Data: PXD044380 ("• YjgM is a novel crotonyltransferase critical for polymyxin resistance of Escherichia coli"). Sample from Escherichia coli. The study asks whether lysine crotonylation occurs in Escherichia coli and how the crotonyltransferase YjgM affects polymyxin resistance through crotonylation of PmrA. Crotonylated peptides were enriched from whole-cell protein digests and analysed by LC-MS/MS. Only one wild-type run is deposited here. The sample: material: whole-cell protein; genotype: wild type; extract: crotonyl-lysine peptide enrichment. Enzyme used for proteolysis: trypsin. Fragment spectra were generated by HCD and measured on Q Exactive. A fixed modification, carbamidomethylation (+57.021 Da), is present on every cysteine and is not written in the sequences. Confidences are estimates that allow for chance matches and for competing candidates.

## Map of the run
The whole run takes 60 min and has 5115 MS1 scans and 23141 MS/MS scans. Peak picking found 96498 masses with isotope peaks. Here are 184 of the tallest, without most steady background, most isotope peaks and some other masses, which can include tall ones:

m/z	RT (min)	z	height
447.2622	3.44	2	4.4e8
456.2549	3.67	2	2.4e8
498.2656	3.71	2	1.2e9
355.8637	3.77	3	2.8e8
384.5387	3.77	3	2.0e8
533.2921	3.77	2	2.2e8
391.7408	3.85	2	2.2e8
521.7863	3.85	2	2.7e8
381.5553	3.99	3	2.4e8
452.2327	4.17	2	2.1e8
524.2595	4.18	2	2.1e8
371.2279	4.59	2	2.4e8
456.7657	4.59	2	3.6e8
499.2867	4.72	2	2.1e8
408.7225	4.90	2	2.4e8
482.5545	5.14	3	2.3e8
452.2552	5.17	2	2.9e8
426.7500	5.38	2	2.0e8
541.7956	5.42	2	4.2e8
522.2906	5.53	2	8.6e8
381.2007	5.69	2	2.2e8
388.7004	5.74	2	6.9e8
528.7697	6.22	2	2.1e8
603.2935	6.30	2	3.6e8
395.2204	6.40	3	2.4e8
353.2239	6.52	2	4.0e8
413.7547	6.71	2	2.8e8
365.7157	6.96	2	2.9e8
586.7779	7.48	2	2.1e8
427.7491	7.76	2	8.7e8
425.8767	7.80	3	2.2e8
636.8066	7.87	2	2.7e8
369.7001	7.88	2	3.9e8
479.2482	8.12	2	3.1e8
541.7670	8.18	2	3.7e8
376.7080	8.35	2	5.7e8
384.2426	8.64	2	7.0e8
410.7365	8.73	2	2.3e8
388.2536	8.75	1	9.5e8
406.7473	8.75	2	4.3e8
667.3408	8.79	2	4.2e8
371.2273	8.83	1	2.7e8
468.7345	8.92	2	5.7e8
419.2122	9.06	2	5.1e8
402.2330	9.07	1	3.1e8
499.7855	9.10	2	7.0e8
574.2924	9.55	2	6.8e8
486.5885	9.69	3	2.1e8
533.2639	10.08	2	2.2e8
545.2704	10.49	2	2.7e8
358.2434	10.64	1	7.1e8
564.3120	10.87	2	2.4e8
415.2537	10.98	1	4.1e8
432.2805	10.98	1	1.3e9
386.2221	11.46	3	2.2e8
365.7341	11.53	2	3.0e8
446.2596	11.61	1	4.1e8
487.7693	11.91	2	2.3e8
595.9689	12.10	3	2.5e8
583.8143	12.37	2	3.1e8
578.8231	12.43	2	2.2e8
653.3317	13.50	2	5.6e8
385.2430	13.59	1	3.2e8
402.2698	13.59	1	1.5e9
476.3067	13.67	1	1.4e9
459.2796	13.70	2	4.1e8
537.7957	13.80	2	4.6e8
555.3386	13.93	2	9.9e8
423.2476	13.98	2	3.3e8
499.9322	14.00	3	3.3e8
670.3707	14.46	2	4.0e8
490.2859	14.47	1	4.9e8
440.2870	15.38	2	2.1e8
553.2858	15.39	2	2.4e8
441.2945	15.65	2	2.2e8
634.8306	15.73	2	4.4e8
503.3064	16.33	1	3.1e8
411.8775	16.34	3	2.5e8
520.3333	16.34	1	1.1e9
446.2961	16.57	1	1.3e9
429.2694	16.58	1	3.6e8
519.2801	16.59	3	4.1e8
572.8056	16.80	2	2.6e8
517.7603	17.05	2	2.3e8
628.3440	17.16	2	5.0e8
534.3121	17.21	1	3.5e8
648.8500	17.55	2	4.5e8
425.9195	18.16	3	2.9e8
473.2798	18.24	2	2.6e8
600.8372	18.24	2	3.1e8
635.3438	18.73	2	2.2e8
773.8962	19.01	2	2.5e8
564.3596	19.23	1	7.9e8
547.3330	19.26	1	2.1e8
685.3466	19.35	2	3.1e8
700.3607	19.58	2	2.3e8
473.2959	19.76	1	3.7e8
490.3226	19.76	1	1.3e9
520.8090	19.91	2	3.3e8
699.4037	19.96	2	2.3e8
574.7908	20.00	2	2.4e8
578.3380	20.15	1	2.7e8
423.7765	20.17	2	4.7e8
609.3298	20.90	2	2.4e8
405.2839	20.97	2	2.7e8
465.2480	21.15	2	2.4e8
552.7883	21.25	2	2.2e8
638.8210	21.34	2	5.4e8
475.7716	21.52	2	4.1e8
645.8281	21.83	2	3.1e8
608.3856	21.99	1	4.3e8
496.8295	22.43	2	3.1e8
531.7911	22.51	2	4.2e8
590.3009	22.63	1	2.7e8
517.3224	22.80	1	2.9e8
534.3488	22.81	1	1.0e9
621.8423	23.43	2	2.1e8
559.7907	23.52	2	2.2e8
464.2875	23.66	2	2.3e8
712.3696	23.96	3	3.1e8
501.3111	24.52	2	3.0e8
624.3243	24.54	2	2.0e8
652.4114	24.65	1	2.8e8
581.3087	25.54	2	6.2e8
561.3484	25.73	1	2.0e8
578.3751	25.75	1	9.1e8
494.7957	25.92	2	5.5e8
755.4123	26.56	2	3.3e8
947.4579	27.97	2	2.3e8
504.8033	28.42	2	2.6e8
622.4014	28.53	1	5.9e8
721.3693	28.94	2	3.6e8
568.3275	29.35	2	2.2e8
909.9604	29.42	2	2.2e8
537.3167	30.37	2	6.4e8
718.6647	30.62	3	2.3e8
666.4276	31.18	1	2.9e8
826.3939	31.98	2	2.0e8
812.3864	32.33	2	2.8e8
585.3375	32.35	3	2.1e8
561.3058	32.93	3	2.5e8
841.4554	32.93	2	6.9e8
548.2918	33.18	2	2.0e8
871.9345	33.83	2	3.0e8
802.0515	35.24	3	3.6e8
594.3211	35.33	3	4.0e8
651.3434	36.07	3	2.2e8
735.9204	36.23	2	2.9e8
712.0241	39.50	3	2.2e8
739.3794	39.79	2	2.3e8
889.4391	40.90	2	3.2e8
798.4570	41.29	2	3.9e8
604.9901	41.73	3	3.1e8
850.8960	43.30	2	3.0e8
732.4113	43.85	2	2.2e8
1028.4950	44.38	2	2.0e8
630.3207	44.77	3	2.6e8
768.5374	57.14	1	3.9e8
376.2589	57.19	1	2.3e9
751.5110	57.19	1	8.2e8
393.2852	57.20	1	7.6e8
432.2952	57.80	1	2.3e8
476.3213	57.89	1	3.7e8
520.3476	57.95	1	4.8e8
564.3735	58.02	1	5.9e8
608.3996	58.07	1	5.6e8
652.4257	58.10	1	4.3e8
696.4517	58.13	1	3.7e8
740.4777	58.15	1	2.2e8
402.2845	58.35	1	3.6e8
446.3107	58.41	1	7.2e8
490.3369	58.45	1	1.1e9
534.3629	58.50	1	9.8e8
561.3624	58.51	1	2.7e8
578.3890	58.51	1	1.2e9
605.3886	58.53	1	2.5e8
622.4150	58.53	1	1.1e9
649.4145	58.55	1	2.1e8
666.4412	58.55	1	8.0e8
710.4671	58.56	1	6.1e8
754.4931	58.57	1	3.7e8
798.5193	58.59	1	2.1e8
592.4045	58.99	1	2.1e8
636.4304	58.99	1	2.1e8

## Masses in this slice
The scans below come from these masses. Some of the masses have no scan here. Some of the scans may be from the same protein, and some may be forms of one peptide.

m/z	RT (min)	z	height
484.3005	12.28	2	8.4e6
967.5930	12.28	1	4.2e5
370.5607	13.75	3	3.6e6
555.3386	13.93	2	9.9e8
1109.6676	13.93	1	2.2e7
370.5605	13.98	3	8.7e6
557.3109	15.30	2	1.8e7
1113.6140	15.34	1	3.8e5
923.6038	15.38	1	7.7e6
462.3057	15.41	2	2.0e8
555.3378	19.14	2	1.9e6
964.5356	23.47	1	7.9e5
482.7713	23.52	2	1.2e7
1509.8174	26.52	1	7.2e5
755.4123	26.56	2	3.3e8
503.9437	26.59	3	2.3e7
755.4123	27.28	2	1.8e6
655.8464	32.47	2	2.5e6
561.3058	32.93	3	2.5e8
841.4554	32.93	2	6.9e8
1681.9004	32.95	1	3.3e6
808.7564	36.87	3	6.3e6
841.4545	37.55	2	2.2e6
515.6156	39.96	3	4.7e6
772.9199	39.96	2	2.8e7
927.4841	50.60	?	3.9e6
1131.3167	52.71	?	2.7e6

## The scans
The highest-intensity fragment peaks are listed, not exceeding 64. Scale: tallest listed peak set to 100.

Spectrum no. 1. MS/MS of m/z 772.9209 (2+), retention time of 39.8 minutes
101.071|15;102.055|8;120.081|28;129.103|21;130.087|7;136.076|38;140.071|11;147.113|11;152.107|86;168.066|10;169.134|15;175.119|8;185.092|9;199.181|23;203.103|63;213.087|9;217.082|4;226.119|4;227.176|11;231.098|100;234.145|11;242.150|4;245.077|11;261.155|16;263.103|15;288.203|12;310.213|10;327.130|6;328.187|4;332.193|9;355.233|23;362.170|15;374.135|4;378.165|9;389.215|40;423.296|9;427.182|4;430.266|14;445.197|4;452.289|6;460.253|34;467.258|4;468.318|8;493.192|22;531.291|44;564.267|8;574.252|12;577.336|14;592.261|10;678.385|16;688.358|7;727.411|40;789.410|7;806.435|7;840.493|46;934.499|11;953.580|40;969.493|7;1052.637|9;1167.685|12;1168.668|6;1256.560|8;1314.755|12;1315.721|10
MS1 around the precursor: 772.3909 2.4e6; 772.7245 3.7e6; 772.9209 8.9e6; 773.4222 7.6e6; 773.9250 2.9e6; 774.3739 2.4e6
Matched peaks: 147.11 [y1 +K] | 261.16 [y2 +N] | 332.19 [y3 +A] | 389.22 [y4 +G] | 460.25 [y5 +A] | 531.29 [y6 +A] | 727.41 [y7 +K[+68.0262]] | 840.49 [y8 +L] | 953.58 [y9 +I] | 1052.64 [y10 +V] | 1167.69 [y11 +D] | 1314.76 [y12 +F] | 231.10 [b2 +TE] | 378.17 [b3 +F] | 493.19 [b4 +D] | 592.26 [b5 +V] | 129.10 [y1-H2O] | 130.09 [y1-NH3] | 213.09 [b2-H2O] | 574.25 [b5-H2O] | 203.10 [a2] | 564.27 [a5] | 199.18 [internal IL-CO] | 227.18 [internal IL] | 263.10 [internal FD] | 310.21 [internal LK[+68.0262]] | 328.19 [internal DVI] | 362.17 [internal FDV] | 423.30 [internal ILK[+68.0262]] | 452.29 [internal LK[+68.0262]AA] | 102.06 [imm. E] | 120.08 [imm. F]
Proposed sequence: TEFDVILK[+68.0262]AAGANK
Reliability: high
Other candidates: none in contention
From: Large ribosomal subunit protein bL12 (rplL, P0A7K4)

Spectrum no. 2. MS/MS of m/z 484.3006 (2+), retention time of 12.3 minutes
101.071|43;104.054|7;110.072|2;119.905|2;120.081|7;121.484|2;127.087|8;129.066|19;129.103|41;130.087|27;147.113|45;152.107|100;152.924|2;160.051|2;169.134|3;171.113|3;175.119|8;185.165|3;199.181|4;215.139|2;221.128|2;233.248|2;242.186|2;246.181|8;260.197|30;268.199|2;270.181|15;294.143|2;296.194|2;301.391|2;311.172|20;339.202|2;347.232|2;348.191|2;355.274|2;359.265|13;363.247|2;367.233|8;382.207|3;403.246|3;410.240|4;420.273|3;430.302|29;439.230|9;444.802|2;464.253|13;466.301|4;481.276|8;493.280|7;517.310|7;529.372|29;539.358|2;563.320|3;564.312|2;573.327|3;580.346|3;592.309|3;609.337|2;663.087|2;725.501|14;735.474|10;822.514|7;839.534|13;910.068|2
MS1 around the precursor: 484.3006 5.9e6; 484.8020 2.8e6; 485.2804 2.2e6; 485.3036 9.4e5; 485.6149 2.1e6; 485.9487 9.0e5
Matched peaks: 147.11 [y1 +K] | 260.20 [y2 +I] | 359.27 [y3 +V] | 430.30 [y4 +A] | 529.37 [y5 +V] | 363.25 [y6^2+ +K[+68.0262]] | 839.53 [y7 +N] | 420.27 [y7^2+] | 129.07 [b2 +GA] | 439.23 [b4 +NK[+68.0262]] | 609.34 [b6 +VA] | 129.10 [y1-H2O] | 130.09 [y1-NH3] | 242.19 [y2-H2O] | 822.51 [y7-NH3] | 592.31 [b6-NH3] | 101.07 [a2] | 171.11 [internal VA] | 270.18 [internal VAV] | 311.17 [internal NK[+68.0262]] | 367.23 [internal K[+68.0262]VA] | 382.21 [internal ANK[+68.0262]] | 410.24 [internal NK[+68.0262]V] | 466.30 [internal K[+68.0262]VAV] | 481.28 [internal ANK[+68.0262]V]
Proposed sequence: GANK[+68.0262]VAVIK
Reliability: fairly high
Other candidates: none in contention
From: Large ribosomal subunit protein bL12 (rplL, P0A7K4)

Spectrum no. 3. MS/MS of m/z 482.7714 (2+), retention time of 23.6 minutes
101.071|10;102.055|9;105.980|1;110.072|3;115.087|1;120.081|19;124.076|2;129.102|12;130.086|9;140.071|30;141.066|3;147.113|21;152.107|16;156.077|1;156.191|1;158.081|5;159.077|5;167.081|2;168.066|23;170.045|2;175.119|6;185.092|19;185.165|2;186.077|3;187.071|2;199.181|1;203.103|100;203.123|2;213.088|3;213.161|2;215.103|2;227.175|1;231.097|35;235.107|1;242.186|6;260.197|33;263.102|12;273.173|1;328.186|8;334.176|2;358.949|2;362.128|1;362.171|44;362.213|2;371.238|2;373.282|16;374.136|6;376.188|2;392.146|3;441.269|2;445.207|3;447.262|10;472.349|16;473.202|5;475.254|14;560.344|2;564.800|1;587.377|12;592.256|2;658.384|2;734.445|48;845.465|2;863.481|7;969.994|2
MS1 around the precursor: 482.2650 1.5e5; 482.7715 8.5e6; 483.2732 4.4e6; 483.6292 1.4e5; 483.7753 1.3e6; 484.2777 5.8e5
Against scan 1, this peptide measures about 580.30 Da lighter. Recurring here: scan 1's b2, b5 and y1. Shifted by that mass: scan 1's y8 to 260.20 (y2 here), y9 to 373.28 (y3 here), y10 to 472.35 (y4 here), y11 to 587.38 (y5 here), y12 to 734.45 (y6 here).
Matched peaks: 147.11 [y1 +K] | 260.20 [y2 +L] | 373.28 [y3 +I] | 472.35 [y4 +V] | 587.38 [y5 +D] | 734.45 [y6 +F] | 863.48 [y7 +E] | 231.10 [b2 +TE] | 592.26 [b5 +FDV] | 129.10 [y1-H2O] | 130.09 [y1-NH3] | 242.19 [y2-H2O] | 213.09 [b2-H2O] | 203.10 [a2] | 185.17 [internal VI-CO] | 199.18 [internal IL-CO] | 213.16 [internal VI] | 215.10 [internal DV] | 227.18 [internal IL] | 235.11 [internal FD-CO] | 263.10 [internal FD] | 328.19 [internal DVI] | 362.17 [internal FDV] | 374.14 [internal EFD-H2O] | 392.15 [internal EFD] | 441.27 [internal DVIL] | 475.25 [internal FDVI] | 102.06 [imm. E] | 120.08 [imm. F]
Proposed sequence: TEFDVILK
Reliability: high
Other candidates: none in contention
From: Large ribosomal subunit protein bL12 (rplL, P0A7K4)

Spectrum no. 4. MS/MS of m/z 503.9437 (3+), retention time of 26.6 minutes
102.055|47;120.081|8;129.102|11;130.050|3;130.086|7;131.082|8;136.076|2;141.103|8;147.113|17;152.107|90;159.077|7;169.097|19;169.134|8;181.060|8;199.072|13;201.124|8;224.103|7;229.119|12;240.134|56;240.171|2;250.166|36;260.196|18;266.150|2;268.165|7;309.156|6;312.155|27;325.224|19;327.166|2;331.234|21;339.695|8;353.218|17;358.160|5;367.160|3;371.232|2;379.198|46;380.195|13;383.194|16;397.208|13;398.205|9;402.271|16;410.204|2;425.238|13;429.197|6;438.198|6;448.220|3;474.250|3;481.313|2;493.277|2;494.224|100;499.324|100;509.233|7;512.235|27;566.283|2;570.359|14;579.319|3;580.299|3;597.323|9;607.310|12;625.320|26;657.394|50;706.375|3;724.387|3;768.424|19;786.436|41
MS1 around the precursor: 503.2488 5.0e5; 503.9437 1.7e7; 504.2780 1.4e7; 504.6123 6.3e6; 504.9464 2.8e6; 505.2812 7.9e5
Matched peaks: 147.11 [y1 +K] | 260.20 [y2 +L] | 331.23 [y3 +A] | 402.27 [y4 +A] | 499.32 [y5 +P] | 250.17 [y5^2+] | 570.36 [y6 +A] | 657.39 [y7 +S] | 786.44 [y8 +E] | 397.21 [b3 +EAK[+68.0262]] | 512.24 [b4 +D] | 625.32 [b5 +L] | 724.39 [b6 +V] | 129.10 [y1-H2O] | 130.09 [y1-NH3] | 768.42 [y8-H2O] | 379.20 [b3-H2O] | 494.22 [b4-H2O] | 607.31 [b5-H2O] | 706.38 [b6-H2O] | 102.06 [a1] | 597.32 [a5] | 131.08 [internal SA-CO] | 141.10 [internal AP-CO] | 159.08 [internal SA] | 169.10 [internal AP] | 201.12 [internal DL-CO] | 229.12 [internal DL] | 240.13 [internal APA] | 240.17 [internal AK[+68.0262]-CO] | 268.17 [internal AK[+68.0262]] | 312.16 [internal K[+68.0262]D] | 327.17 [internal SAPA] | 353.22 [internal PAAL] | 383.19 [internal AK[+68.0262]D] | 425.24 [internal K[+68.0262]DL]
Proposed sequence: EAK[+68.0262]DLVESAPAALK
Reliability: high
Other candidates: none in contention
From: Large ribosomal subunit protein bL12 (rplL, P0A7K4)

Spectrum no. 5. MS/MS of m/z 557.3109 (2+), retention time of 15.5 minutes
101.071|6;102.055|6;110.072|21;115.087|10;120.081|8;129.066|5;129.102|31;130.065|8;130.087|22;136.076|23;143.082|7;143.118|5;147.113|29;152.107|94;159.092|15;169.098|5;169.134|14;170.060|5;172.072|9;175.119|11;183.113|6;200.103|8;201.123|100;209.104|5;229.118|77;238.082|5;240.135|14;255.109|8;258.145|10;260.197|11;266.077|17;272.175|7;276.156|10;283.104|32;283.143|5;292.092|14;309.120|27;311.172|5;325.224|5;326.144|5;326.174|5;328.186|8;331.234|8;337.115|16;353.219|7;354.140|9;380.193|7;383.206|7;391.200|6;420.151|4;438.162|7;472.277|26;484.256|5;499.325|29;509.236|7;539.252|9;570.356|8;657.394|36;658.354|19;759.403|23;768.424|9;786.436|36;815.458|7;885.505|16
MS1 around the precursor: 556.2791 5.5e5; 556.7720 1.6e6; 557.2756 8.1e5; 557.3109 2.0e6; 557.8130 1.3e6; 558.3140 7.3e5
Against scan 4, this peptide measures about 396.20 Da lighter. Shared peaks include that scan's y1, y2, y3, y5, y6, y7 and y8. Moved by the same mass: that scan's b5 to 229.12 (b2 here), b6 to 328.19 (b3 here).
Matched peaks: 147.11 [y1 +K] | 260.20 [y2 +L] | 331.23 [y3 +A] | 499.33 [y5 +PA] | 570.36 [y6 +A] | 657.39 [y7 +S] | 786.44 [y8 +E] | 885.51 [y9 +V] | 229.12 [b2 +DL] | 328.19 [b3 +V] | 129.10 [y1-H2O] | 130.09 [y1-NH3] | 768.42 [y8-H2O] | 201.12 [a2] | 240.14 [internal APA] | 311.17 [internal APAA] | 353.22 [internal PAAL] | 102.06 [imm. E]
Proposed sequence: DLVESAPAALK
Reliability: high
Other candidates: none in contention
From: Large ribosomal subunit protein bL12 (rplL, P0A7K4)

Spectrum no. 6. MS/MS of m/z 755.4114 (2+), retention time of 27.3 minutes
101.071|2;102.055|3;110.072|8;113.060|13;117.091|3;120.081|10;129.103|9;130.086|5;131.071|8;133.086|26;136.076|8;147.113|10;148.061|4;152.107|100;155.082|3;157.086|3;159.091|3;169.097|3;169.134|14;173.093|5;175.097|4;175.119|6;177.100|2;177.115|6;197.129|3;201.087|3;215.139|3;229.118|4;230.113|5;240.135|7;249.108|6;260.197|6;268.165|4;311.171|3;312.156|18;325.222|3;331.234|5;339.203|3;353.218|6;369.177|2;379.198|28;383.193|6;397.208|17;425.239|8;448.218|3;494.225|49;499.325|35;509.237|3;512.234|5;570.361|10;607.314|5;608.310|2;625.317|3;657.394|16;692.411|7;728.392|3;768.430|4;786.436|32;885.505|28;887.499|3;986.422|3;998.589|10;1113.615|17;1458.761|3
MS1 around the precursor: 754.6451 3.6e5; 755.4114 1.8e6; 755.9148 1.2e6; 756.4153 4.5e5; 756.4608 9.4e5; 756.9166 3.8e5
Same neutral mass as scan 4, in a different charge state. The peaks in common include scan 4's b5, y1, y2, y3, y5, y6, y7 and y8.
Matched peaks: 147.11 [y1 +K] | 260.20 [y2 +L] | 331.23 [y3 +A] | 499.33 [y5 +PA] | 570.36 [y6 +A] | 657.39 [y7 +S] | 786.44 [y8 +E] | 885.51 [y9 +V] | 998.59 [y10 +L] | 1113.62 [y11 +D] | 201.09 [b2 +EA] | 397.21 [b3 +K[+68.0262]] | 512.23 [b4 +D] | 625.32 [b5 +L] | 129.10 [y1-H2O] | 130.09 [y1-NH3] | 768.43 [y8-H2O] | 379.20 [b3-H2O] | 494.23 [b4-H2O] | 607.31 [b5-H2O] | 102.06 [a1] | 173.09 [a2] | 169.10 [internal AP] | 229.12 [internal DL] | 240.14 [internal APA] | 268.17 [internal AK[+68.0262]] | 311.17 [internal APAA] | 312.16 [internal K[+68.0262]D] | 353.22 [internal PAAL] | 383.19 [internal AK[+68.0262]D] | 425.24 [internal K[+68.0262]DL]
Proposed sequence: EAK[+68.0262]DLVESAPAALK
Reliability: high
Other candidates: none in contention
From: Large ribosomal subunit protein bL12 (rplL, P0A7K4)

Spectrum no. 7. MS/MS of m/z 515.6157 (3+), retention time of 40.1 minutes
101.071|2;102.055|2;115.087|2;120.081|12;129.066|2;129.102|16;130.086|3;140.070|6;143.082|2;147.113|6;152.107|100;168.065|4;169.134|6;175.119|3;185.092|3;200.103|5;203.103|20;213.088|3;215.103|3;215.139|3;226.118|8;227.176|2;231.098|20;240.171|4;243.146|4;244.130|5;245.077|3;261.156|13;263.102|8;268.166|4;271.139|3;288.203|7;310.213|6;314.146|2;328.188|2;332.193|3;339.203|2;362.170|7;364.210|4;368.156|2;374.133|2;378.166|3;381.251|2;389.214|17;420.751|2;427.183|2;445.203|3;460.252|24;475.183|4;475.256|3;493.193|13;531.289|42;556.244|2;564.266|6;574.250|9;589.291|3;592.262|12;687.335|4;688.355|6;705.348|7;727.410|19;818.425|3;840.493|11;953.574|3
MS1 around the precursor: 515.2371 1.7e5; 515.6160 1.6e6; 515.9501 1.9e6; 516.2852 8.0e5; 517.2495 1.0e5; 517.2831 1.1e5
Same neutral mass as scan 1, in a different charge state and at about the same time. The peaks in common include that scan's y2, y3, y4, y5, y6, y7, y8 and y9.
Matched peaks: 147.11 [y1 +K] | 261.16 [y2 +N] | 332.19 [y3 +A] | 389.21 [y4 +G] | 460.25 [y5 +A] | 531.29 [y6 +A] | 727.41 [y7 +K[+68.0262]] | 364.21 [y7^2+] | 840.49 [y8 +L] | 420.75 [y8^2+] | 953.57 [y9 +I] | 231.10 [b2 +TE] | 378.17 [b3 +F] | 493.19 [b4 +D] | 592.26 [b5 +V] | 705.35 [b6 +I] | 818.43 [b7 +L] | 129.10 [y1-H2O] | 130.09 [y1-NH3] | 243.15 [y2-H2O] | 244.13 [y2-NH3] | 213.09 [b2-H2O] | 475.18 [b4-H2O] | 574.25 [b5-H2O] | 687.34 [b6-H2O] | 203.10 [a2] | 564.27 [a5] | 101.07 [internal AG-CO] | 115.09 [internal AA-CO] | 129.07 [internal AG] | 143.08 [internal AA] | 200.10 [internal AAG] | 215.10 [internal DV] | 227.18 [internal IL] | 240.17 [internal K[+68.0262]A-CO] | 263.10 [internal FD] | 268.17 [internal K[+68.0262]A] | 271.14 [internal AAGA] | 310.21 [internal LK[+68.0262]] | 314.15 [internal AGAN] | 328.19 [internal DVI] | 339.20 [internal K[+68.0262]AA] | 362.17 [internal FDV] | 381.25 [internal LK[+68.0262]A] | 475.26 [internal FDVI] | 102.06 [imm. E] | 120.08 [imm. F]
Proposed sequence: TEFDVILK[+68.0262]AAGANK
Reliability: high
Other candidates: none in contention
From: Large ribosomal subunit protein bL12 (rplL, P0A7K4)

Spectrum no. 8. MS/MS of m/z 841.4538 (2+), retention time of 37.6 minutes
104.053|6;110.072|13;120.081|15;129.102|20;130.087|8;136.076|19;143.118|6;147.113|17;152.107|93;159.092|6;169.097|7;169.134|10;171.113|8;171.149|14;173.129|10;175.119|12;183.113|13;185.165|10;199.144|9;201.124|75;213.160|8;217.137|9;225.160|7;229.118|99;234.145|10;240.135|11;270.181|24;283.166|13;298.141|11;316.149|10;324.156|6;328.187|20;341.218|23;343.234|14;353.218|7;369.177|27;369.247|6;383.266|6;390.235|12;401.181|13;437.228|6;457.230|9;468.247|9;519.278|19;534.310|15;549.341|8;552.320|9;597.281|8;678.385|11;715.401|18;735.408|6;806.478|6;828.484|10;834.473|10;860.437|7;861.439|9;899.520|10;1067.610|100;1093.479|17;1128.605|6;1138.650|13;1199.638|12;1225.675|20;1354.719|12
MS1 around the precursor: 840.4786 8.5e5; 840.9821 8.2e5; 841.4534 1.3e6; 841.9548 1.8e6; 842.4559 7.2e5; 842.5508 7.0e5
Against scan 5, the neutral mass is about 568.29 Da heavier. The peaks in common include that scan's b2, b3 and y1. Shifted by that mass: that scan's y2 to 828.48 (y7 here), y3 to 899.52 (y8 here), y5 to 1067.61 (y10 here), y6 to 1138.65 (y11 here), y7 to 1225.68 (y12 here).
Matched peaks: 147.11 [y1 +K] | 234.15 [y2 +S] | 390.24 [y4 +GV] | 519.28 [y5 +E] | 715.40 [y6 +K[+68.0262]] | 828.48 [y7 +L] | 899.52 [y8 +A] | 1067.61 [y10 +PA] | 534.31 [y10^2+] | 1138.65 [y11 +A] | 1225.68 [y12 +S] | 1354.72 [y13 +E] | 229.12 [b2 +DL] | 328.19 [b3 +V] | 457.23 [b4 +E] | 129.10 [y1-H2O] | 130.09 [y1-NH3] | 201.12 [a2] | 169.10 [internal AP] | 185.17 [internal LV-CO] | 213.16 [internal LV] | 240.14 [internal APA] | 298.14 [internal VES-H2O] | 316.15 [internal VES] | 353.22 [internal PAAL] | 549.34 [internal PAALK[+68.0262]] | 678.39 [internal PAALK[+68.0262]E]
Proposed sequence: DLVESAPAALK[+68.0262]EGVSK
Reliability: high
Other candidates: none in contention
From: Large ribosomal subunit protein bL12 (rplL, P0A7K4)

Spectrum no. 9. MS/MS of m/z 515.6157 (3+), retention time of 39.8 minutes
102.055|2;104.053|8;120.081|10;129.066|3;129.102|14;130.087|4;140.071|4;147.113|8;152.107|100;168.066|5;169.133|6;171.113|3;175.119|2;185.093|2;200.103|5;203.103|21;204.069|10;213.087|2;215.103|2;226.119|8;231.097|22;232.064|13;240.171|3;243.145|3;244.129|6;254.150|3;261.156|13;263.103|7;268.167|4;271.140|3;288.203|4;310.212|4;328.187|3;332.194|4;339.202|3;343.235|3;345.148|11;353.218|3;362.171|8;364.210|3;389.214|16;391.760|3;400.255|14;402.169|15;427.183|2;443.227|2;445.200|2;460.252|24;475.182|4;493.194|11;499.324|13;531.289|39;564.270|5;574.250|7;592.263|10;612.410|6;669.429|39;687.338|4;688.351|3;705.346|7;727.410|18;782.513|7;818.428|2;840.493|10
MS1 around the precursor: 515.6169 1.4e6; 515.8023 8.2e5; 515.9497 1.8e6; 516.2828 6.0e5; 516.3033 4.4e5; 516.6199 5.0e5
Same precursor as scan 7 and at about the same time. The peaks in common include that scan's y2, y3, y4, y5, y6, y7, y7^2+ and y8.
Matched peaks: 147.11 [y1 +K] | 261.16 [y2 +N] | 332.19 [y3 +A] | 389.21 [y4 +G] | 460.25 [y5 +A] | 531.29 [y6 +A] | 727.41 [y7 +K[+68.0262]] | 364.21 [y7^2+] | 840.49 [y8 +L] | 231.10 [b2 +TE] | 493.19 [b4 +FD] | 592.26 [b5 +V] | 705.35 [b6 +I] | 818.43 [b7 +L] | 129.10 [y1-H2O] | 130.09 [y1-NH3] | 243.15 [y2-H2O] | 244.13 [y2-NH3] | 443.23 [y5-NH3] | 213.09 [b2-H2O] | 475.18 [b4-H2O] | 574.25 [b5-H2O] | 687.34 [b6-H2O] | 203.10 [a2] | 564.27 [a5] | 129.07 [internal AG] | 200.10 [internal AAG] | 215.10 [internal DV] | 240.17 [internal K[+68.0262]A-CO] | 263.10 [internal FD] | 268.17 [internal K[+68.0262]A] | 271.14 [internal AAGA] | 310.21 [internal LK[+68.0262]] | 328.19 [internal DVI] | 339.20 [internal K[+68.0262]AA] | 362.17 [internal FDV] | 102.06 [imm. E] | 120.08 [imm. F]
Proposed sequence: TEFDVILK[+68.0262]AAGANK
Reliability: high
Other candidates: none in contention
From: Large ribosomal subunit protein bL12 (rplL, P0A7K4)

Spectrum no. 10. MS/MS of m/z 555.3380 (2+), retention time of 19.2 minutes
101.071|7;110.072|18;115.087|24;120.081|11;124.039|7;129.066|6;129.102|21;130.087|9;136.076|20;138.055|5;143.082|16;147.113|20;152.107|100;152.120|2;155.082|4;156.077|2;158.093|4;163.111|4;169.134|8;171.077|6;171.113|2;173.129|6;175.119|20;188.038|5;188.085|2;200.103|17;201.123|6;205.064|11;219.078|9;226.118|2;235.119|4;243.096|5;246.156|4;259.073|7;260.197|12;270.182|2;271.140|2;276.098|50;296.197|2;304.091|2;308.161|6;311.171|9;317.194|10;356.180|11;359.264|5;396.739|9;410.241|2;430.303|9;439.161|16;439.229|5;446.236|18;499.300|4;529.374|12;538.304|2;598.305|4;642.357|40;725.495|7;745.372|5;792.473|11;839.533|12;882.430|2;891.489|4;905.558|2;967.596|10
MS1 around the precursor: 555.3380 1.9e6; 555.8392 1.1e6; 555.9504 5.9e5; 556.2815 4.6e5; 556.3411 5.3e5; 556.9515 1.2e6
Against scan 2, the neutral mass is about 142.07 Da heavier. Recurring here: scan 2's y1, y2, y3, y4, y5 and y7. Shifted by that mass: scan 2's b2 to 271.14 (b4 here).
Matched peaks: 147.11 [y1 +K] | 260.20 [y2 +I] | 359.26 [y3 +V] | 430.30 [y4 +A] | 529.37 [y5 +V] | 725.50 [y6 +K[+68.0262]] | 839.53 [y7 +N] | 967.60 [y9 +GA] | 143.08 [b2 +AA] | 200.10 [b3 +G] | 271.14 [b4 +A] | 129.10 [y1-H2O] | 130.09 [y1-NH3] | 115.09 [a2] | 270.18 [internal VAV] | 410.24 [internal NK[+68.0262]V] | 439.23 [internal GANK[+68.0262]]
Proposed sequence: AAGANK[+68.0262]VAVIK
Reliability: high
Other candidates: none in contention
From: Large ribosomal subunit protein bL12 (rplL, P0A7K4)

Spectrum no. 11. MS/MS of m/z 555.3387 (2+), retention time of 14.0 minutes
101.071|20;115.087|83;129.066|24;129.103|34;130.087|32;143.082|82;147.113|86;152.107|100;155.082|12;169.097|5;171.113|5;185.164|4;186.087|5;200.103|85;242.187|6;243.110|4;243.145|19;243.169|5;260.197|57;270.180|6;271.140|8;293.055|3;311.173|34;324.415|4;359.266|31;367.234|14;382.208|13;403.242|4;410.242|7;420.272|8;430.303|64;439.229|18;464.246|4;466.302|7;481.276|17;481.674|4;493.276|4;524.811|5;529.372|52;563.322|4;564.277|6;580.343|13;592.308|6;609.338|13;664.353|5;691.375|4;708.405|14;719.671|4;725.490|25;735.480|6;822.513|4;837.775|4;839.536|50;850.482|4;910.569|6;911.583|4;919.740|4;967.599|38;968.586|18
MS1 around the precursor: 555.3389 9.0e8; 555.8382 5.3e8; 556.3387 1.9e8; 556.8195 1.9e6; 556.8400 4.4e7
Same precursor as scan 10, but 5 min earlier. The peaks in common include scan 10's y1, y2, y3, y4, y5, y6, y7 and y9.
Matched peaks: 147.11 [y1 +K] | 260.20 [y2 +I] | 359.27 [y3 +V] | 430.30 [y4 +A] | 529.37 [y5 +V] | 725.49 [y6 +K[+68.0262]] | 839.54 [y7 +N] | 420.27 [y7^2+] | 910.57 [y8 +A] | 967.60 [y9 +G] | 143.08 [b2 +AA] | 200.10 [b3 +G] | 271.14 [b4 +A] | 850.48 [b9] | 129.10 [y1-H2O] | 130.09 [y1-NH3] | 242.19 [y2-H2O] | 243.17 [y2-NH3] | 822.51 [y7-NH3] | 564.28 [b6-NH3] | 115.09 [a2] | 243.15 [a4] | 101.07 [internal AG-CO] | 129.07 [internal AG] | 171.11 [internal VA] | 186.09 [internal AN] | 243.11 [internal GAN] | 270.18 [internal VAV] | 311.17 [internal NK[+68.0262]] | 367.23 [internal K[+68.0262]VA] | 382.21 [internal ANK[+68.0262]] | 410.24 [internal NK[+68.0262]V] | 439.23 [internal GANK[+68.0262]] | 466.30 [internal K[+68.0262]VAV] | 481.28 [internal ANK[+68.0262]V]
Proposed sequence: AAGANK[+68.0262]VAVIK
Reliability: high
Other candidates: none in contention
From: Large ribosomal subunit protein bL12 (rplL, P0A7K4)

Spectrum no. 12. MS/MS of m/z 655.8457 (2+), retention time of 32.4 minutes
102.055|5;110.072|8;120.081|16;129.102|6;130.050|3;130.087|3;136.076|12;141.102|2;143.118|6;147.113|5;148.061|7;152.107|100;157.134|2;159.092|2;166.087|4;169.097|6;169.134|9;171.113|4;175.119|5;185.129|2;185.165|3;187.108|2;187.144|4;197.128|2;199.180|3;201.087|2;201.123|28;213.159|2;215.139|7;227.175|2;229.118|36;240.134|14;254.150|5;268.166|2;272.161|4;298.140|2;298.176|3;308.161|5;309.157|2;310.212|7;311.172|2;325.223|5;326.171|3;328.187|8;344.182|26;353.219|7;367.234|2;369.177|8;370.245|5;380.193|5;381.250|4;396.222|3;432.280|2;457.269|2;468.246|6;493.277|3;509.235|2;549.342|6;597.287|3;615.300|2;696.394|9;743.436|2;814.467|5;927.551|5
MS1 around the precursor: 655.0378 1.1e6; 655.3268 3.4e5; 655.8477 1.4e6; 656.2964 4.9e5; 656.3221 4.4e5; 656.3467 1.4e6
Relative to scan 8, the neutral mass is about 371.22 Da lighter. The peaks in common include that scan's b2 and b3. Moved by the same mass: scan 8's y5 to 148.06 (y1 here), y6 to 344.18 (y2 here), y7 to 457.27 (y3 here), y10 to 696.39 (y6 here).
Matched peaks: 148.06 [y1 +E] | 344.18 [y2 +K[+68.0262]] | 457.27 [y3 +L] | 696.39 [y6 +PAA] | 229.12 [b2 +DL] | 328.19 [b3 +V] | 615.30 [b6 +ESA] | 130.05 [y1-H2O] | 326.17 [y2-H2O] | 597.29 [b6-H2O] | 201.12 [a2] | 240.13 [internal APA] | 311.17 [internal APAA] | 353.22 [internal PAAL] | 381.25 [internal ALK[+68.0262]] | 549.34 [internal PAALK[+68.0262]] | 102.06 [imm. E]
Proposed sequence: DLVESAPAALK[+68.0262]E
Reliability: fairly high
Other candidates: none in contention
From: Large ribosomal subunit protein bL12 (rplL, P0A7K4)

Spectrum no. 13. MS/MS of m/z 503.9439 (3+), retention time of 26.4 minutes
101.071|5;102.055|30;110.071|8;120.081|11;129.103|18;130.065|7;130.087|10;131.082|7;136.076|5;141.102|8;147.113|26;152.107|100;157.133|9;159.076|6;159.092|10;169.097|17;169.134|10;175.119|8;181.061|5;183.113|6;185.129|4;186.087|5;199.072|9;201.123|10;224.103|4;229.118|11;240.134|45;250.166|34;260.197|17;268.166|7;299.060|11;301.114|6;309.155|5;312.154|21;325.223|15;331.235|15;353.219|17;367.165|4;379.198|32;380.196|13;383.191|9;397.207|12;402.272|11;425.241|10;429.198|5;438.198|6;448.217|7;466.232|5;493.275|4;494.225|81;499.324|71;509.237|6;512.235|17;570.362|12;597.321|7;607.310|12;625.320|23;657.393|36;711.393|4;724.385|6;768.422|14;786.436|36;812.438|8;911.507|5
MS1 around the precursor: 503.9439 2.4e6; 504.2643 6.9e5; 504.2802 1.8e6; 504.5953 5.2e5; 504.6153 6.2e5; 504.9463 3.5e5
Same precursor as scan 4 and at about the same time. The peaks in common include that scan's y2, y3, y4, y5, y5^2+, y6, y7 and y8.
Matched peaks: 147.11 [y1 +K] | 260.20 [y2 +L] | 331.24 [y3 +A] | 402.27 [y4 +A] | 499.32 [y5 +P] | 250.17 [y5^2+] | 570.36 [y6 +A] | 657.39 [y7 +S] | 786.44 [y8 +E] | 397.21 [b3 +EAK[+68.0262]] | 512.24 [b4 +D] | 625.32 [b5 +L] | 724.39 [b6 +V] | 129.10 [y1-H2O] | 130.09 [y1-NH3] | 768.42 [y8-H2O] | 379.20 [b3-H2O] | 494.23 [b4-H2O] | 607.31 [b5-H2O] | 102.06 [a1] | 597.32 [a5] | 131.08 [internal SA-CO] | 141.10 [internal AP-CO] | 157.13 [internal AL-CO] | 159.08 [internal SA] | 169.10 [internal AP] | 185.13 [internal AL] | 201.12 [internal DL-CO] | 229.12 [internal DL] | 240.13 [internal APA] | 268.17 [internal AK[+68.0262]] | 312.15 [internal K[+68.0262]D] | 353.22 [internal PAAL] | 383.19 [internal AK[+68.0262]D] | 425.24 [internal K[+68.0262]DL]
Proposed sequence: EAK[+68.0262]DLVESAPAALK
Reliability: high
Other candidates: none in contention
From: Large ribosomal subunit protein bL12 (rplL, P0A7K4)

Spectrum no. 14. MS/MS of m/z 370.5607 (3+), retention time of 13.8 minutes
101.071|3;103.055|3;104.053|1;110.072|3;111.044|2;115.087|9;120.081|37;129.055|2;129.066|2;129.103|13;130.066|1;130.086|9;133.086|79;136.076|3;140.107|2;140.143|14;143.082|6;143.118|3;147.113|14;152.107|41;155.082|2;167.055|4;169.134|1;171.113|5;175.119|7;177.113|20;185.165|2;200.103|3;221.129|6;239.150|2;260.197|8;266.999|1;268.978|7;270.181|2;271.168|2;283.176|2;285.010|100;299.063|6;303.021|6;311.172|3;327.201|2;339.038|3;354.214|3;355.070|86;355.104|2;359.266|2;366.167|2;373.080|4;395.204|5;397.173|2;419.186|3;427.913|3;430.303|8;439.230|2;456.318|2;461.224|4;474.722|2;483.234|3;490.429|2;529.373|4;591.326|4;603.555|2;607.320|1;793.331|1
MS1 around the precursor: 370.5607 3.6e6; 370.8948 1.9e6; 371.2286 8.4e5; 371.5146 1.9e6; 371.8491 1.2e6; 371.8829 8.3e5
Same neutral mass as scan 10, at another charge, but 5 min earlier. The peaks in common include that scan's b2, b3, y1, y2, y3, y4 and y5.
Matched peaks: 147.11 [y1 +K] | 260.20 [y2 +I] | 359.27 [y3 +V] | 430.30 [y4 +A] | 529.37 [y5 +V] | 143.08 [b2 +AA] | 200.10 [b3 +G] | 129.10 [y1-H2O] | 130.09 [y1-NH3] | 115.09 [a2]
Proposed sequence: AAGANK[+68.0262]VAVIK
Reliability: fairly high
Other candidates: none in contention
From: Large ribosomal subunit protein bL12 (rplL, P0A7K4)

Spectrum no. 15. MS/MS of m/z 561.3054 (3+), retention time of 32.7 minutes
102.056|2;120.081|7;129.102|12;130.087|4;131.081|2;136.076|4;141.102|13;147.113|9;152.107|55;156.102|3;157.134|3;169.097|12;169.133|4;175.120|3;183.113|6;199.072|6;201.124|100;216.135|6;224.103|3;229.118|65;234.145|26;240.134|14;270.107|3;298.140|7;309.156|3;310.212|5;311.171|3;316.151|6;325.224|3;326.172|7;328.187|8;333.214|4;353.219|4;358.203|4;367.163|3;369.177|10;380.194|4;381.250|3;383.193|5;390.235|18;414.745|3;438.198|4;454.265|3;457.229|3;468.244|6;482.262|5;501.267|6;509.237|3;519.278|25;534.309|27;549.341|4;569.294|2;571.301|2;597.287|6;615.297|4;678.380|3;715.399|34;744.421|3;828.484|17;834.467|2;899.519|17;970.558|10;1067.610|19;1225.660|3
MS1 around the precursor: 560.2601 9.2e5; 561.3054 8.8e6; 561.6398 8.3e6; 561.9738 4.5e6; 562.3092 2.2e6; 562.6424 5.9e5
Same neutral mass as scan 8, in a different charge state, but 5 min earlier. Recurring here: that scan's y2, y4, y5, y6, y7, y8, y10 and y10^2+.
Matched peaks: 147.11 [y1 +K] | 234.15 [y2 +S] | 333.21 [y3 +V] | 390.24 [y4 +G] | 519.28 [y5 +E] | 715.40 [y6 +K[+68.0262]] | 358.20 [y6^2+] | 828.48 [y7 +L] | 414.75 [y7^2+] | 899.52 [y8 +A] | 970.56 [y9 +A] | 1067.61 [y10 +P] | 534.31 [y10^2+] | 229.12 [b2 +DL] | 328.19 [b3 +V] | 457.23 [b4 +E] | 615.30 [b6 +SA] | 129.10 [y1-H2O] | 130.09 [y1-NH3] | 216.14 [y2-H2O] | 501.27 [y5-H2O] | 597.29 [b6-H2O] | 201.12 [a2] | 141.10 [internal AP-CO] | 169.10 [internal AP] | 240.13 [internal APA] | 298.14 [internal VES-H2O] | 310.21 [internal LK[+68.0262]] | 311.17 [internal APAA] | 316.15 [internal VES] | 326.17 [internal K[+68.0262]E] | 353.22 [internal PAAL] | 381.25 [internal ALK[+68.0262]] | 383.19 [internal K[+68.0262]EG] | 482.26 [internal K[+68.0262]EGV] | 549.34 [internal PAALK[+68.0262]] | 678.38 [internal PAALK[+68.0262]E] | 102.06 [imm. E]
Proposed sequence: DLVESAPAALK[+68.0262]EGVSK
Reliability: high
Other candidates: none in contention
From: Large ribosomal subunit protein bL12 (rplL, P0A7K4)

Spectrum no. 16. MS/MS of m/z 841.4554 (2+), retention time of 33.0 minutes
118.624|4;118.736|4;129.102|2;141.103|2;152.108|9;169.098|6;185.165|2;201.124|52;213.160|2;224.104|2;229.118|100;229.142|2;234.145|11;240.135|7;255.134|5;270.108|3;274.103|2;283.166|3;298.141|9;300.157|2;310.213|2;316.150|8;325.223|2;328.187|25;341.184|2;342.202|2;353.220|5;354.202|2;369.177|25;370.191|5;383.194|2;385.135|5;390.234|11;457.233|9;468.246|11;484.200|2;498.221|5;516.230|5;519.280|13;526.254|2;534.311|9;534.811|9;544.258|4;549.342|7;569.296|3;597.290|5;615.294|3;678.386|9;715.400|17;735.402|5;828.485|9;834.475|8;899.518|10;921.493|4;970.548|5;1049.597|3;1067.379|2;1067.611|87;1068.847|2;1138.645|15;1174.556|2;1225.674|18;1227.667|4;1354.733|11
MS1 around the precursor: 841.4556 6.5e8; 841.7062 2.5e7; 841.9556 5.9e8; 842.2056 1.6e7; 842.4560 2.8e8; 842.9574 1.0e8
Same neutral mass as scan 15, in a different charge state and at about the same time. Recurring here: that scan's y4, y5, y6, y7, y8, y9, y10 and y10^2+.
Matched peaks: 234.15 [y2 +SK] | 390.23 [y4 +GV] | 519.28 [y5 +E] | 715.40 [y6 +K[+68.0262]] | 828.49 [y7 +L] | 899.52 [y8 +A] | 970.55 [y9 +A] | 1067.61 [y10 +P] | 534.31 [y10^2+] | 1138.65 [y11 +A] | 1225.67 [y12 +S] | 1354.73 [y13 +E] | 229.12 [b2 +DL] | 328.19 [b3 +V] | 457.23 [b4 +E] | 544.26 [b5 +S] | 615.29 [b6 +A] | 129.10 [y1-H2O] | 1049.60 [y10-H2O] | 526.25 [b5-H2O] | 597.29 [b6-H2O] | 201.12 [a2] | 141.10 [internal AP-CO] | 169.10 [internal AP] | 185.17 [internal LV-CO] | 213.16 [internal LV] | 240.14 [internal APA] | 298.14 [internal VES-H2O] | 310.21 [internal LK[+68.0262]] | 316.15 [internal VES] | 342.20 [internal LVE] | 353.22 [internal PAAL] | 383.19 [internal K[+68.0262]EG] | 549.34 [internal PAALK[+68.0262]] | 678.39 [internal PAALK[+68.0262]E] | 534.81 [y10^2+ iso1]
Proposed sequence: DLVESAPAALK[+68.0262]EGVSK
Reliability: high
Other candidates: none in contention
From: Large ribosomal subunit protein bL12 (rplL, P0A7K4)

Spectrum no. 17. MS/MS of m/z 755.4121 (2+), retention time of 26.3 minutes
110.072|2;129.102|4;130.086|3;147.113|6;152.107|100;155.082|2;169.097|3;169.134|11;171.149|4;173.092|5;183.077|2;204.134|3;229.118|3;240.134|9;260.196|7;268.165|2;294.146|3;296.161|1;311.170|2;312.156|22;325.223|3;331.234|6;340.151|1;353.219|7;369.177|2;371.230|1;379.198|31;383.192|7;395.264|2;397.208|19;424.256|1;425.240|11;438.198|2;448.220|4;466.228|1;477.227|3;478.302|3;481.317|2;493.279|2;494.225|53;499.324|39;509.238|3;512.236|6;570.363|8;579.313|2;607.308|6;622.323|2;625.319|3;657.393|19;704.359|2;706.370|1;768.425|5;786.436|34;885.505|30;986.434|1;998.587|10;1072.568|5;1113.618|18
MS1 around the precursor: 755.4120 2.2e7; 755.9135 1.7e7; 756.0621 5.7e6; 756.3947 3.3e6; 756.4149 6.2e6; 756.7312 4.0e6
Same neutral mass as scan 13, in a different charge state and at about the same time. Recurring here: that scan's b5, y1, y2, y3, y5, y6, y7 and y8.
Matched peaks: 147.11 [y1 +K] | 260.20 [y2 +L] | 331.23 [y3 +A] | 499.32 [y5 +PA] | 570.36 [y6 +A] | 657.39 [y7 +S] | 786.44 [y8 +E] | 885.51 [y9 +V] | 998.59 [y10 +L] | 1113.62 [y11 +D] | 397.21 [b3 +EAK[+68.0262]] | 512.24 [b4 +D] | 625.32 [b5 +L] | 129.10 [y1-H2O] | 130.09 [y1-NH3] | 768.43 [y8-H2O] | 183.08 [b2-H2O] | 379.20 [b3-H2O] | 494.23 [b4-H2O] | 607.31 [b5-H2O] | 706.37 [b6-H2O] | 173.09 [a2] | 169.10 [internal AP] | 229.12 [internal DL] | 240.13 [internal APA] | 268.17 [internal AK[+68.0262]] | 311.17 [internal APAA] | 312.16 [internal K[+68.0262]D] | 353.22 [internal PAAL] | 383.19 [internal AK[+68.0262]D] | 425.24 [internal K[+68.0262]DL]
Proposed sequence: EAK[+68.0262]DLVESAPAALK
Reliability: high
Other candidates: none in contention
From: Large ribosomal subunit protein bL12 (rplL, P0A7K4)

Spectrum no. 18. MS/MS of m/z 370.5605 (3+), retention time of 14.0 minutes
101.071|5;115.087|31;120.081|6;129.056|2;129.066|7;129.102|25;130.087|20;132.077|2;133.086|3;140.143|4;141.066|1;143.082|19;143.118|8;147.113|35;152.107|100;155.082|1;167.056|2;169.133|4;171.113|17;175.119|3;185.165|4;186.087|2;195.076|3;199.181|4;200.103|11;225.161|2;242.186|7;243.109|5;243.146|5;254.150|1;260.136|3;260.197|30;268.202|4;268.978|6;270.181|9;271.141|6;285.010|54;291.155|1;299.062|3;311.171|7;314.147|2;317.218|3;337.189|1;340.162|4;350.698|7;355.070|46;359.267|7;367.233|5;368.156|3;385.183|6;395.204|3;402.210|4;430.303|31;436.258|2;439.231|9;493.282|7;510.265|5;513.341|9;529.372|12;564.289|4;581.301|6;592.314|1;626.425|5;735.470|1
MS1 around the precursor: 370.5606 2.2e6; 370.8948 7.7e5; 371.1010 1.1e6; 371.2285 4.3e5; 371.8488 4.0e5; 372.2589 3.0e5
Same precursor as scan 14 and at about the same time. Recurring here: that scan's b2, b3, y1, y2, y3, y4 and y5.
Matched peaks: 147.11 [y1 +K] | 260.20 [y2 +I] | 359.27 [y3 +V] | 430.30 [y4 +A] | 529.37 [y5 +V] | 143.08 [b2 +AA] | 200.10 [b3 +G] | 271.14 [b4 +A] | 385.18 [b5 +N] | 581.30 [b6 +K[+68.0262]] | 291.16 [b6^2+] | 129.10 [y1-H2O] | 130.09 [y1-NH3] | 242.19 [y2-H2O] | 368.16 [b5-NH3] | 115.09 [a2] | 243.15 [a4] | 243.11 [internal GAN] | 270.18 [internal VAV] | 314.15 [internal AGAN] | 367.23 [internal K[+68.0262]VA] | 439.23 [internal GANK[+68.0262]]
Proposed sequence: AAGANK[+68.0262]VAVIK
Reliability: high
Other candidates: none in contention
From: Large ribosomal subunit protein bL12 (rplL, P0A7K4)

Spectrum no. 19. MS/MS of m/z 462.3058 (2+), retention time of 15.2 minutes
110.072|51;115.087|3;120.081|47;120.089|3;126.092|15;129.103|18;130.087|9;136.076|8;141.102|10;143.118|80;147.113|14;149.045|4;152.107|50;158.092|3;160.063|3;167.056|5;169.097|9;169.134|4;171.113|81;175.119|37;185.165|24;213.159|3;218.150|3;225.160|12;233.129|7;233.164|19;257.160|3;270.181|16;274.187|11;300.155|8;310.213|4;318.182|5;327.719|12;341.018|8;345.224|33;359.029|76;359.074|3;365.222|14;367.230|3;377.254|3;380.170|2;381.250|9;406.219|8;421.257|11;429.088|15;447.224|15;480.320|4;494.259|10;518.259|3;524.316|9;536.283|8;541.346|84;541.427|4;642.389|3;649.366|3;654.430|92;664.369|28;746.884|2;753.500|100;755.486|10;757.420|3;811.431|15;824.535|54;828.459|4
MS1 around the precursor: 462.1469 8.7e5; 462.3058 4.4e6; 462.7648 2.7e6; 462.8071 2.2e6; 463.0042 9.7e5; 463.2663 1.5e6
Matched peaks: 175.12 [y1 +R] | 274.19 [y2 +V] | 345.22 [y3 +A] | 541.35 [y4 +K[+68.0262]] | 654.43 [y5 +I] | 327.72 [y5^2+] | 753.50 [y6 +V] | 377.25 [y6^2+] | 824.54 [y7 +A] | 171.11 [b2 +VA] | 270.18 [b3 +V] | 158.09 [y1-NH3] | 257.16 [y2-NH3] | 524.32 [y4-NH3] | 143.12 [a2] | 185.17 [internal VI-CO] | 213.16 [internal VI] | 310.21 [internal IK[+68.0262]] | 381.25 [internal IK[+68.0262]A] | 480.32 [internal AVIK[+68.0262]]
Proposed sequence: VAVIK[+68.0262]AVR
Reliability: high
Other candidates: none in contention
From: Large ribosomal subunit protein bL12 (rplL, P0A7K4)

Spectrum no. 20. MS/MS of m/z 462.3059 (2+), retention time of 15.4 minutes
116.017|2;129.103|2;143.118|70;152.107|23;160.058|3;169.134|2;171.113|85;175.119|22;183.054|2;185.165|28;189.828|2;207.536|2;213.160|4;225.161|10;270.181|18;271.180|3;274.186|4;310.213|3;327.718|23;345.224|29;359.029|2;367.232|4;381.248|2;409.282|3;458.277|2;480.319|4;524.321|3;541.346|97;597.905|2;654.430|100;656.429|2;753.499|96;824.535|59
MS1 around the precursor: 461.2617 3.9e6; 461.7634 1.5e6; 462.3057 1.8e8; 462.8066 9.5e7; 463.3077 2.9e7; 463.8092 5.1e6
Same precursor as scan 19 and at about the same time. Shared peaks include scan 19's y1, y2, y3, y4, y5, y5^2+, y6 and y7.
Matched peaks: 175.12 [y1 +R] | 274.19 [y2 +V] | 345.22 [y3 +A] | 541.35 [y4 +K[+68.0262]] | 271.18 [y4^2+] | 654.43 [y5 +I] | 327.72 [y5^2+] | 753.50 [y6 +V] | 824.54 [y7 +A] | 171.11 [b2 +VA] | 270.18 [b3 +V] | 524.32 [y4-NH3] | 143.12 [a2] | 185.17 [internal VI-CO] | 213.16 [internal VI] | 310.21 [internal IK[+68.0262]] | 367.23 [internal K[+68.0262]AV] | 381.25 [internal IK[+68.0262]A] | 409.28 [internal VIK[+68.0262]] | 480.32 [internal AVIK[+68.0262]]
Proposed sequence: VAVIK[+68.0262]AVR
Reliability: high
Other candidates: none in contention
From: Large ribosomal subunit protein bL12 (rplL, P0A7K4)

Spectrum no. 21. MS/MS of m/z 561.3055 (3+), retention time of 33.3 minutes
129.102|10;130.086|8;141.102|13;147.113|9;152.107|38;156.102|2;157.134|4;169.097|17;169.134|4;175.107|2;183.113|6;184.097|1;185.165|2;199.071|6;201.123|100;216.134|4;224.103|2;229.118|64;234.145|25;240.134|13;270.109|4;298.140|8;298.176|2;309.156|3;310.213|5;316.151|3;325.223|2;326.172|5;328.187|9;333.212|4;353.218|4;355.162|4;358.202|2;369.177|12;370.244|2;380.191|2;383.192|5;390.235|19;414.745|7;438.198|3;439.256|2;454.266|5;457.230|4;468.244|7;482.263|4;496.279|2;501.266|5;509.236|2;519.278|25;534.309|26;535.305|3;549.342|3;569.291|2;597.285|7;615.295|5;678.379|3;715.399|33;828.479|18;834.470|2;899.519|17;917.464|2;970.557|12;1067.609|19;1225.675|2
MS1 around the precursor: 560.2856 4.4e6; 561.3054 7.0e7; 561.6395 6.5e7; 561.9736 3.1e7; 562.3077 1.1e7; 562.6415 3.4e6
The same precursor as scan 15. Recurring here: scan 15's y6, y6^2+, y7, y7^2+, y8, y9, y10 and y10^2+.
Matched peaks: 147.11 [y1 +K] | 234.15 [y2 +S] | 333.21 [y3 +V] | 390.24 [y4 +G] | 519.28 [y5 +E] | 715.40 [y6 +K[+68.0262]] | 358.20 [y6^2+] | 828.48 [y7 +L] | 414.75 [y7^2+] | 899.52 [y8 +A] | 970.56 [y9 +A] | 1067.61 [y10 +P] | 534.31 [y10^2+] | 1225.68 [y12 +SA] | 229.12 [b2 +DL] | 328.19 [b3 +V] | 457.23 [b4 +E] | 615.30 [b6 +SA] | 129.10 [y1-H2O] | 130.09 [y1-NH3] | 216.13 [y2-H2O] | 501.27 [y5-H2O] | 597.29 [b6-H2O] | 201.12 [a2] | 141.10 [internal AP-CO] | 169.10 [internal AP] | 240.13 [internal APA] | 298.14 [internal VES-H2O] | 298.18 [internal K[+68.0262]E-CO] | 310.21 [internal LK[+68.0262]] | 316.15 [internal VES] | 326.17 [internal K[+68.0262]E] | 353.22 [internal PAAL] | 383.19 [internal K[+68.0262]EG] | 439.26 [internal LK[+68.0262]E] | 482.26 [internal K[+68.0262]EGV] | 496.28 [internal LK[+68.0262]EG] | 549.34 [internal PAALK[+68.0262]] | 678.38 [internal PAALK[+68.0262]E]
Proposed sequence: DLVESAPAALK[+68.0262]EGVSK
Reliability: high
Other candidates: none in contention
From: Large ribosomal subunit protein bL12 (rplL, P0A7K4)

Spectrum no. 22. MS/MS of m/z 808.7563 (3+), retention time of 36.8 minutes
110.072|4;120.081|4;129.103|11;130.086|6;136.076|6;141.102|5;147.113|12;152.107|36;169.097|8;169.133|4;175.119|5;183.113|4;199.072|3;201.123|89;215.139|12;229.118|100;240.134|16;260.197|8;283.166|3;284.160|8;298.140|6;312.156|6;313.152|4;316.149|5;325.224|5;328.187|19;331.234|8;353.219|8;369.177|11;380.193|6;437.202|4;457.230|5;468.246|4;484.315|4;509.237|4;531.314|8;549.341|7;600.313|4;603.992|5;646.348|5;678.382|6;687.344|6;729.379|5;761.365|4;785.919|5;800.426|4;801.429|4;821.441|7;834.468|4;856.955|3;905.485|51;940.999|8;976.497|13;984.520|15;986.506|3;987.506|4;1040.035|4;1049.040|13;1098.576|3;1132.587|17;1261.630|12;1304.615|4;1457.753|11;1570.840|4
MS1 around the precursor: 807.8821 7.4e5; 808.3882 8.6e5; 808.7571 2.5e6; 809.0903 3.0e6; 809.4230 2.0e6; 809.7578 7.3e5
Compared with scan 16, the neutral mass is about 742.35 Da heavier. Recurring here: scan 16's b2, b3 and b4. Shifted by that mass: scan 16's y2 to 976.50 (y9 here), y4 to 1132.59 (y11 here), y5 to 1261.63 (y12 here), y6 to 1457.75 (y13 here), y7 to 1570.84 (y14 here).
Matched peaks: 147.11 [y1 +K] | 260.20 [y2 +L] | 331.23 [y3 +A] | 531.31 [y5 +AE] | 761.37 [y7 +DD] | 976.50 [y9 +SK] | 1132.59 [y11 +GV] | 1261.63 [y12 +E] | 1457.75 [y13 +K[+68.0262]] | 729.38 [y13^2+] | 1570.84 [y14 +L] | 785.92 [y14^2+] | 821.44 [y15^2+ +A] | 856.96 [y16^2+ +A] | 905.49 [y17^2+ +P] | 941.00 [y18^2+ +A] | 984.52 [y19^2+ +S] | 1049.04 [y20^2+ +E] | 1098.58 [y21^2+ +V] | 229.12 [b2 +DL] | 328.19 [b3 +V] | 457.23 [b4 +E] | 129.10 [y1-H2O] | 130.09 [y1-NH3] | 1040.04 [y20-H2O^2+] | 201.12 [a2] | 141.10 [internal AP-CO] | 169.10 [internal AP] | 240.13 [internal APA] | 298.14 [internal VES-H2O] | 316.15 [internal VES] | 353.22 [internal PAAL] | 549.34 [internal PAALK[+68.0262]] | 678.38 [internal PAALK[+68.0262]E]
Proposed sequence: DLVESAPAALK[+68.0262]EGVSKDDAEALK
Reliability: high
Other candidates: none in contention
From: Large ribosomal subunit protein bL12 (rplL, P0A7K4)

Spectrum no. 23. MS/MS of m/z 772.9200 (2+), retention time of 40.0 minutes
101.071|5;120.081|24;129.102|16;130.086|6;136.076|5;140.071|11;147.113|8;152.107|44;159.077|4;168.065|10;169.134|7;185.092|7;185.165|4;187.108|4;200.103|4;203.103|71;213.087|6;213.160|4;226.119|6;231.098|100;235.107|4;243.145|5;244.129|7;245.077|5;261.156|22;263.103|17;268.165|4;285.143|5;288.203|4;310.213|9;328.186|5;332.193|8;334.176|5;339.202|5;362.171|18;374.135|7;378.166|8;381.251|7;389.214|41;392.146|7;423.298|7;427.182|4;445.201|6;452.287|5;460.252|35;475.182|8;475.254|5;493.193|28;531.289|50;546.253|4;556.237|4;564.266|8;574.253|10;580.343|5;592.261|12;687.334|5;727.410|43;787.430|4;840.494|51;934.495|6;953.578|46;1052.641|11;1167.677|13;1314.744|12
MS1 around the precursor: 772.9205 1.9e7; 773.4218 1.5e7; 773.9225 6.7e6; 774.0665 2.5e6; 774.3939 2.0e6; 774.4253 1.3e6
Same neutral mass as scan 7, in a different charge state and at about the same time. Shared peaks include that scan's y2, y3, y4, y5, y6, y7, y8 and y9.
Matched peaks: 147.11 [y1 +K] | 261.16 [y2 +N] | 332.19 [y3 +A] | 389.21 [y4 +G] | 460.25 [y5 +A] | 531.29 [y6 +A] | 727.41 [y7 +K[+68.0262]] | 840.49 [y8 +L] | 953.58 [y9 +I] | 1052.64 [y10 +V] | 1167.68 [y11 +D] | 1314.74 [y12 +F] | 231.10 [b2 +TE] | 378.17 [b3 +F] | 493.19 [b4 +D] | 592.26 [b5 +V] | 129.10 [y1-H2O] | 130.09 [y1-NH3] | 243.15 [y2-H2O] | 244.13 [y2-NH3] | 213.09 [b2-H2O] | 475.18 [b4-H2O] | 574.25 [b5-H2O] | 687.33 [b6-H2O] | 203.10 [a2] | 564.27 [a5] | 185.17 [internal VI-CO] | 200.10 [internal AAG] | 213.16 [internal VI] | 235.11 [internal FD-CO] | 263.10 [internal FD] | 268.17 [internal K[+68.0262]A] | 310.21 [internal LK[+68.0262]] | 328.19 [internal DVI] | 339.20 [internal K[+68.0262]AA] | 362.17 [internal FDV] | 374.14 [internal EFD-H2O] | 381.25 [internal LK[+68.0262]A] | 392.15 [internal EFD] | 423.30 [internal ILK[+68.0262]] | 452.29 [internal LK[+68.0262]AA] | 475.25 [internal FDVI] | 120.08 [imm. F]
Proposed sequence: TEFDVILK[+68.0262]AAGANK
Reliability: high
Other candidates: none in contention
From: Large ribosomal subunit protein bL12 (rplL, P0A7K4)

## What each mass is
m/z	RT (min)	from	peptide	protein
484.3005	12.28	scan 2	GANK[+68.0262]VAVIK	rplL
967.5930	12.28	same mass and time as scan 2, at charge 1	GANK[+68.0262]VAVIK	rplL
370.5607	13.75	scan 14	AAGANK[+68.0262]VAVIK	rplL
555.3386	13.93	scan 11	AAGANK[+68.0262]VAVIK	rplL
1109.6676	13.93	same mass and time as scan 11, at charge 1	AAGANK[+68.0262]VAVIK	rplL
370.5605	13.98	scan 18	AAGANK[+68.0262]VAVIK	rplL
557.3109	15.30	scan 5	DLVESAPAALK	rplL
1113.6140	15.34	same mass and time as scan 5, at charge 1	DLVESAPAALK	rplL
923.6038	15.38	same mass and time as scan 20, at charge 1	VAVIK[+68.0262]AVR	rplL
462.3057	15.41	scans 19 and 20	VAVIK[+68.0262]AVR	rplL
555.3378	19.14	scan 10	AAGANK[+68.0262]VAVIK	rplL
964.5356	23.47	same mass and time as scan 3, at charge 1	TEFDVILK	rplL
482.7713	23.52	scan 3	TEFDVILK	rplL
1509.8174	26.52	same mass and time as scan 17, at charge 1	EAK[+68.0262]DLVESAPAALK	rplL
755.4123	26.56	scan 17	EAK[+68.0262]DLVESAPAALK	rplL
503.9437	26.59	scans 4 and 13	EAK[+68.0262]DLVESAPAALK	rplL
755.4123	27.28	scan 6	EAK[+68.0262]DLVESAPAALK	rplL
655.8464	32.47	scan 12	DLVESAPAALK[+68.0262]E	rplL
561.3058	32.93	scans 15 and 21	DLVESAPAALK[+68.0262]EGVSK	rplL
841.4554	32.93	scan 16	DLVESAPAALK[+68.0262]EGVSK	rplL
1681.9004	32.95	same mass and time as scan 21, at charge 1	DLVESAPAALK[+68.0262]EGVSK	rplL
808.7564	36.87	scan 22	DLVESAPAALK[+68.0262]EGVSKDDAEALK	rplL
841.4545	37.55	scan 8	DLVESAPAALK[+68.0262]EGVSK	rplL
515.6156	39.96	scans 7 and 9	TEFDVILK[+68.0262]AAGANK	rplL
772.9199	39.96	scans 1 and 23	TEFDVILK[+68.0262]AAGANK	rplL
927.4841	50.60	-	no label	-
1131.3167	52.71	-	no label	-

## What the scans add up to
- Scans 1, 2, 3, 4, 5, 6, 7, 8, 9, 10, 11, 12, 13, 14, 15, 16, 17, 18, 19, 20, 21, 22 and 23: 10 peptides of Large ribosomal subunit protein bL12 (rplL, P0A7K4). These scans cover residues 53-74 and 83-108 of its 121 residues.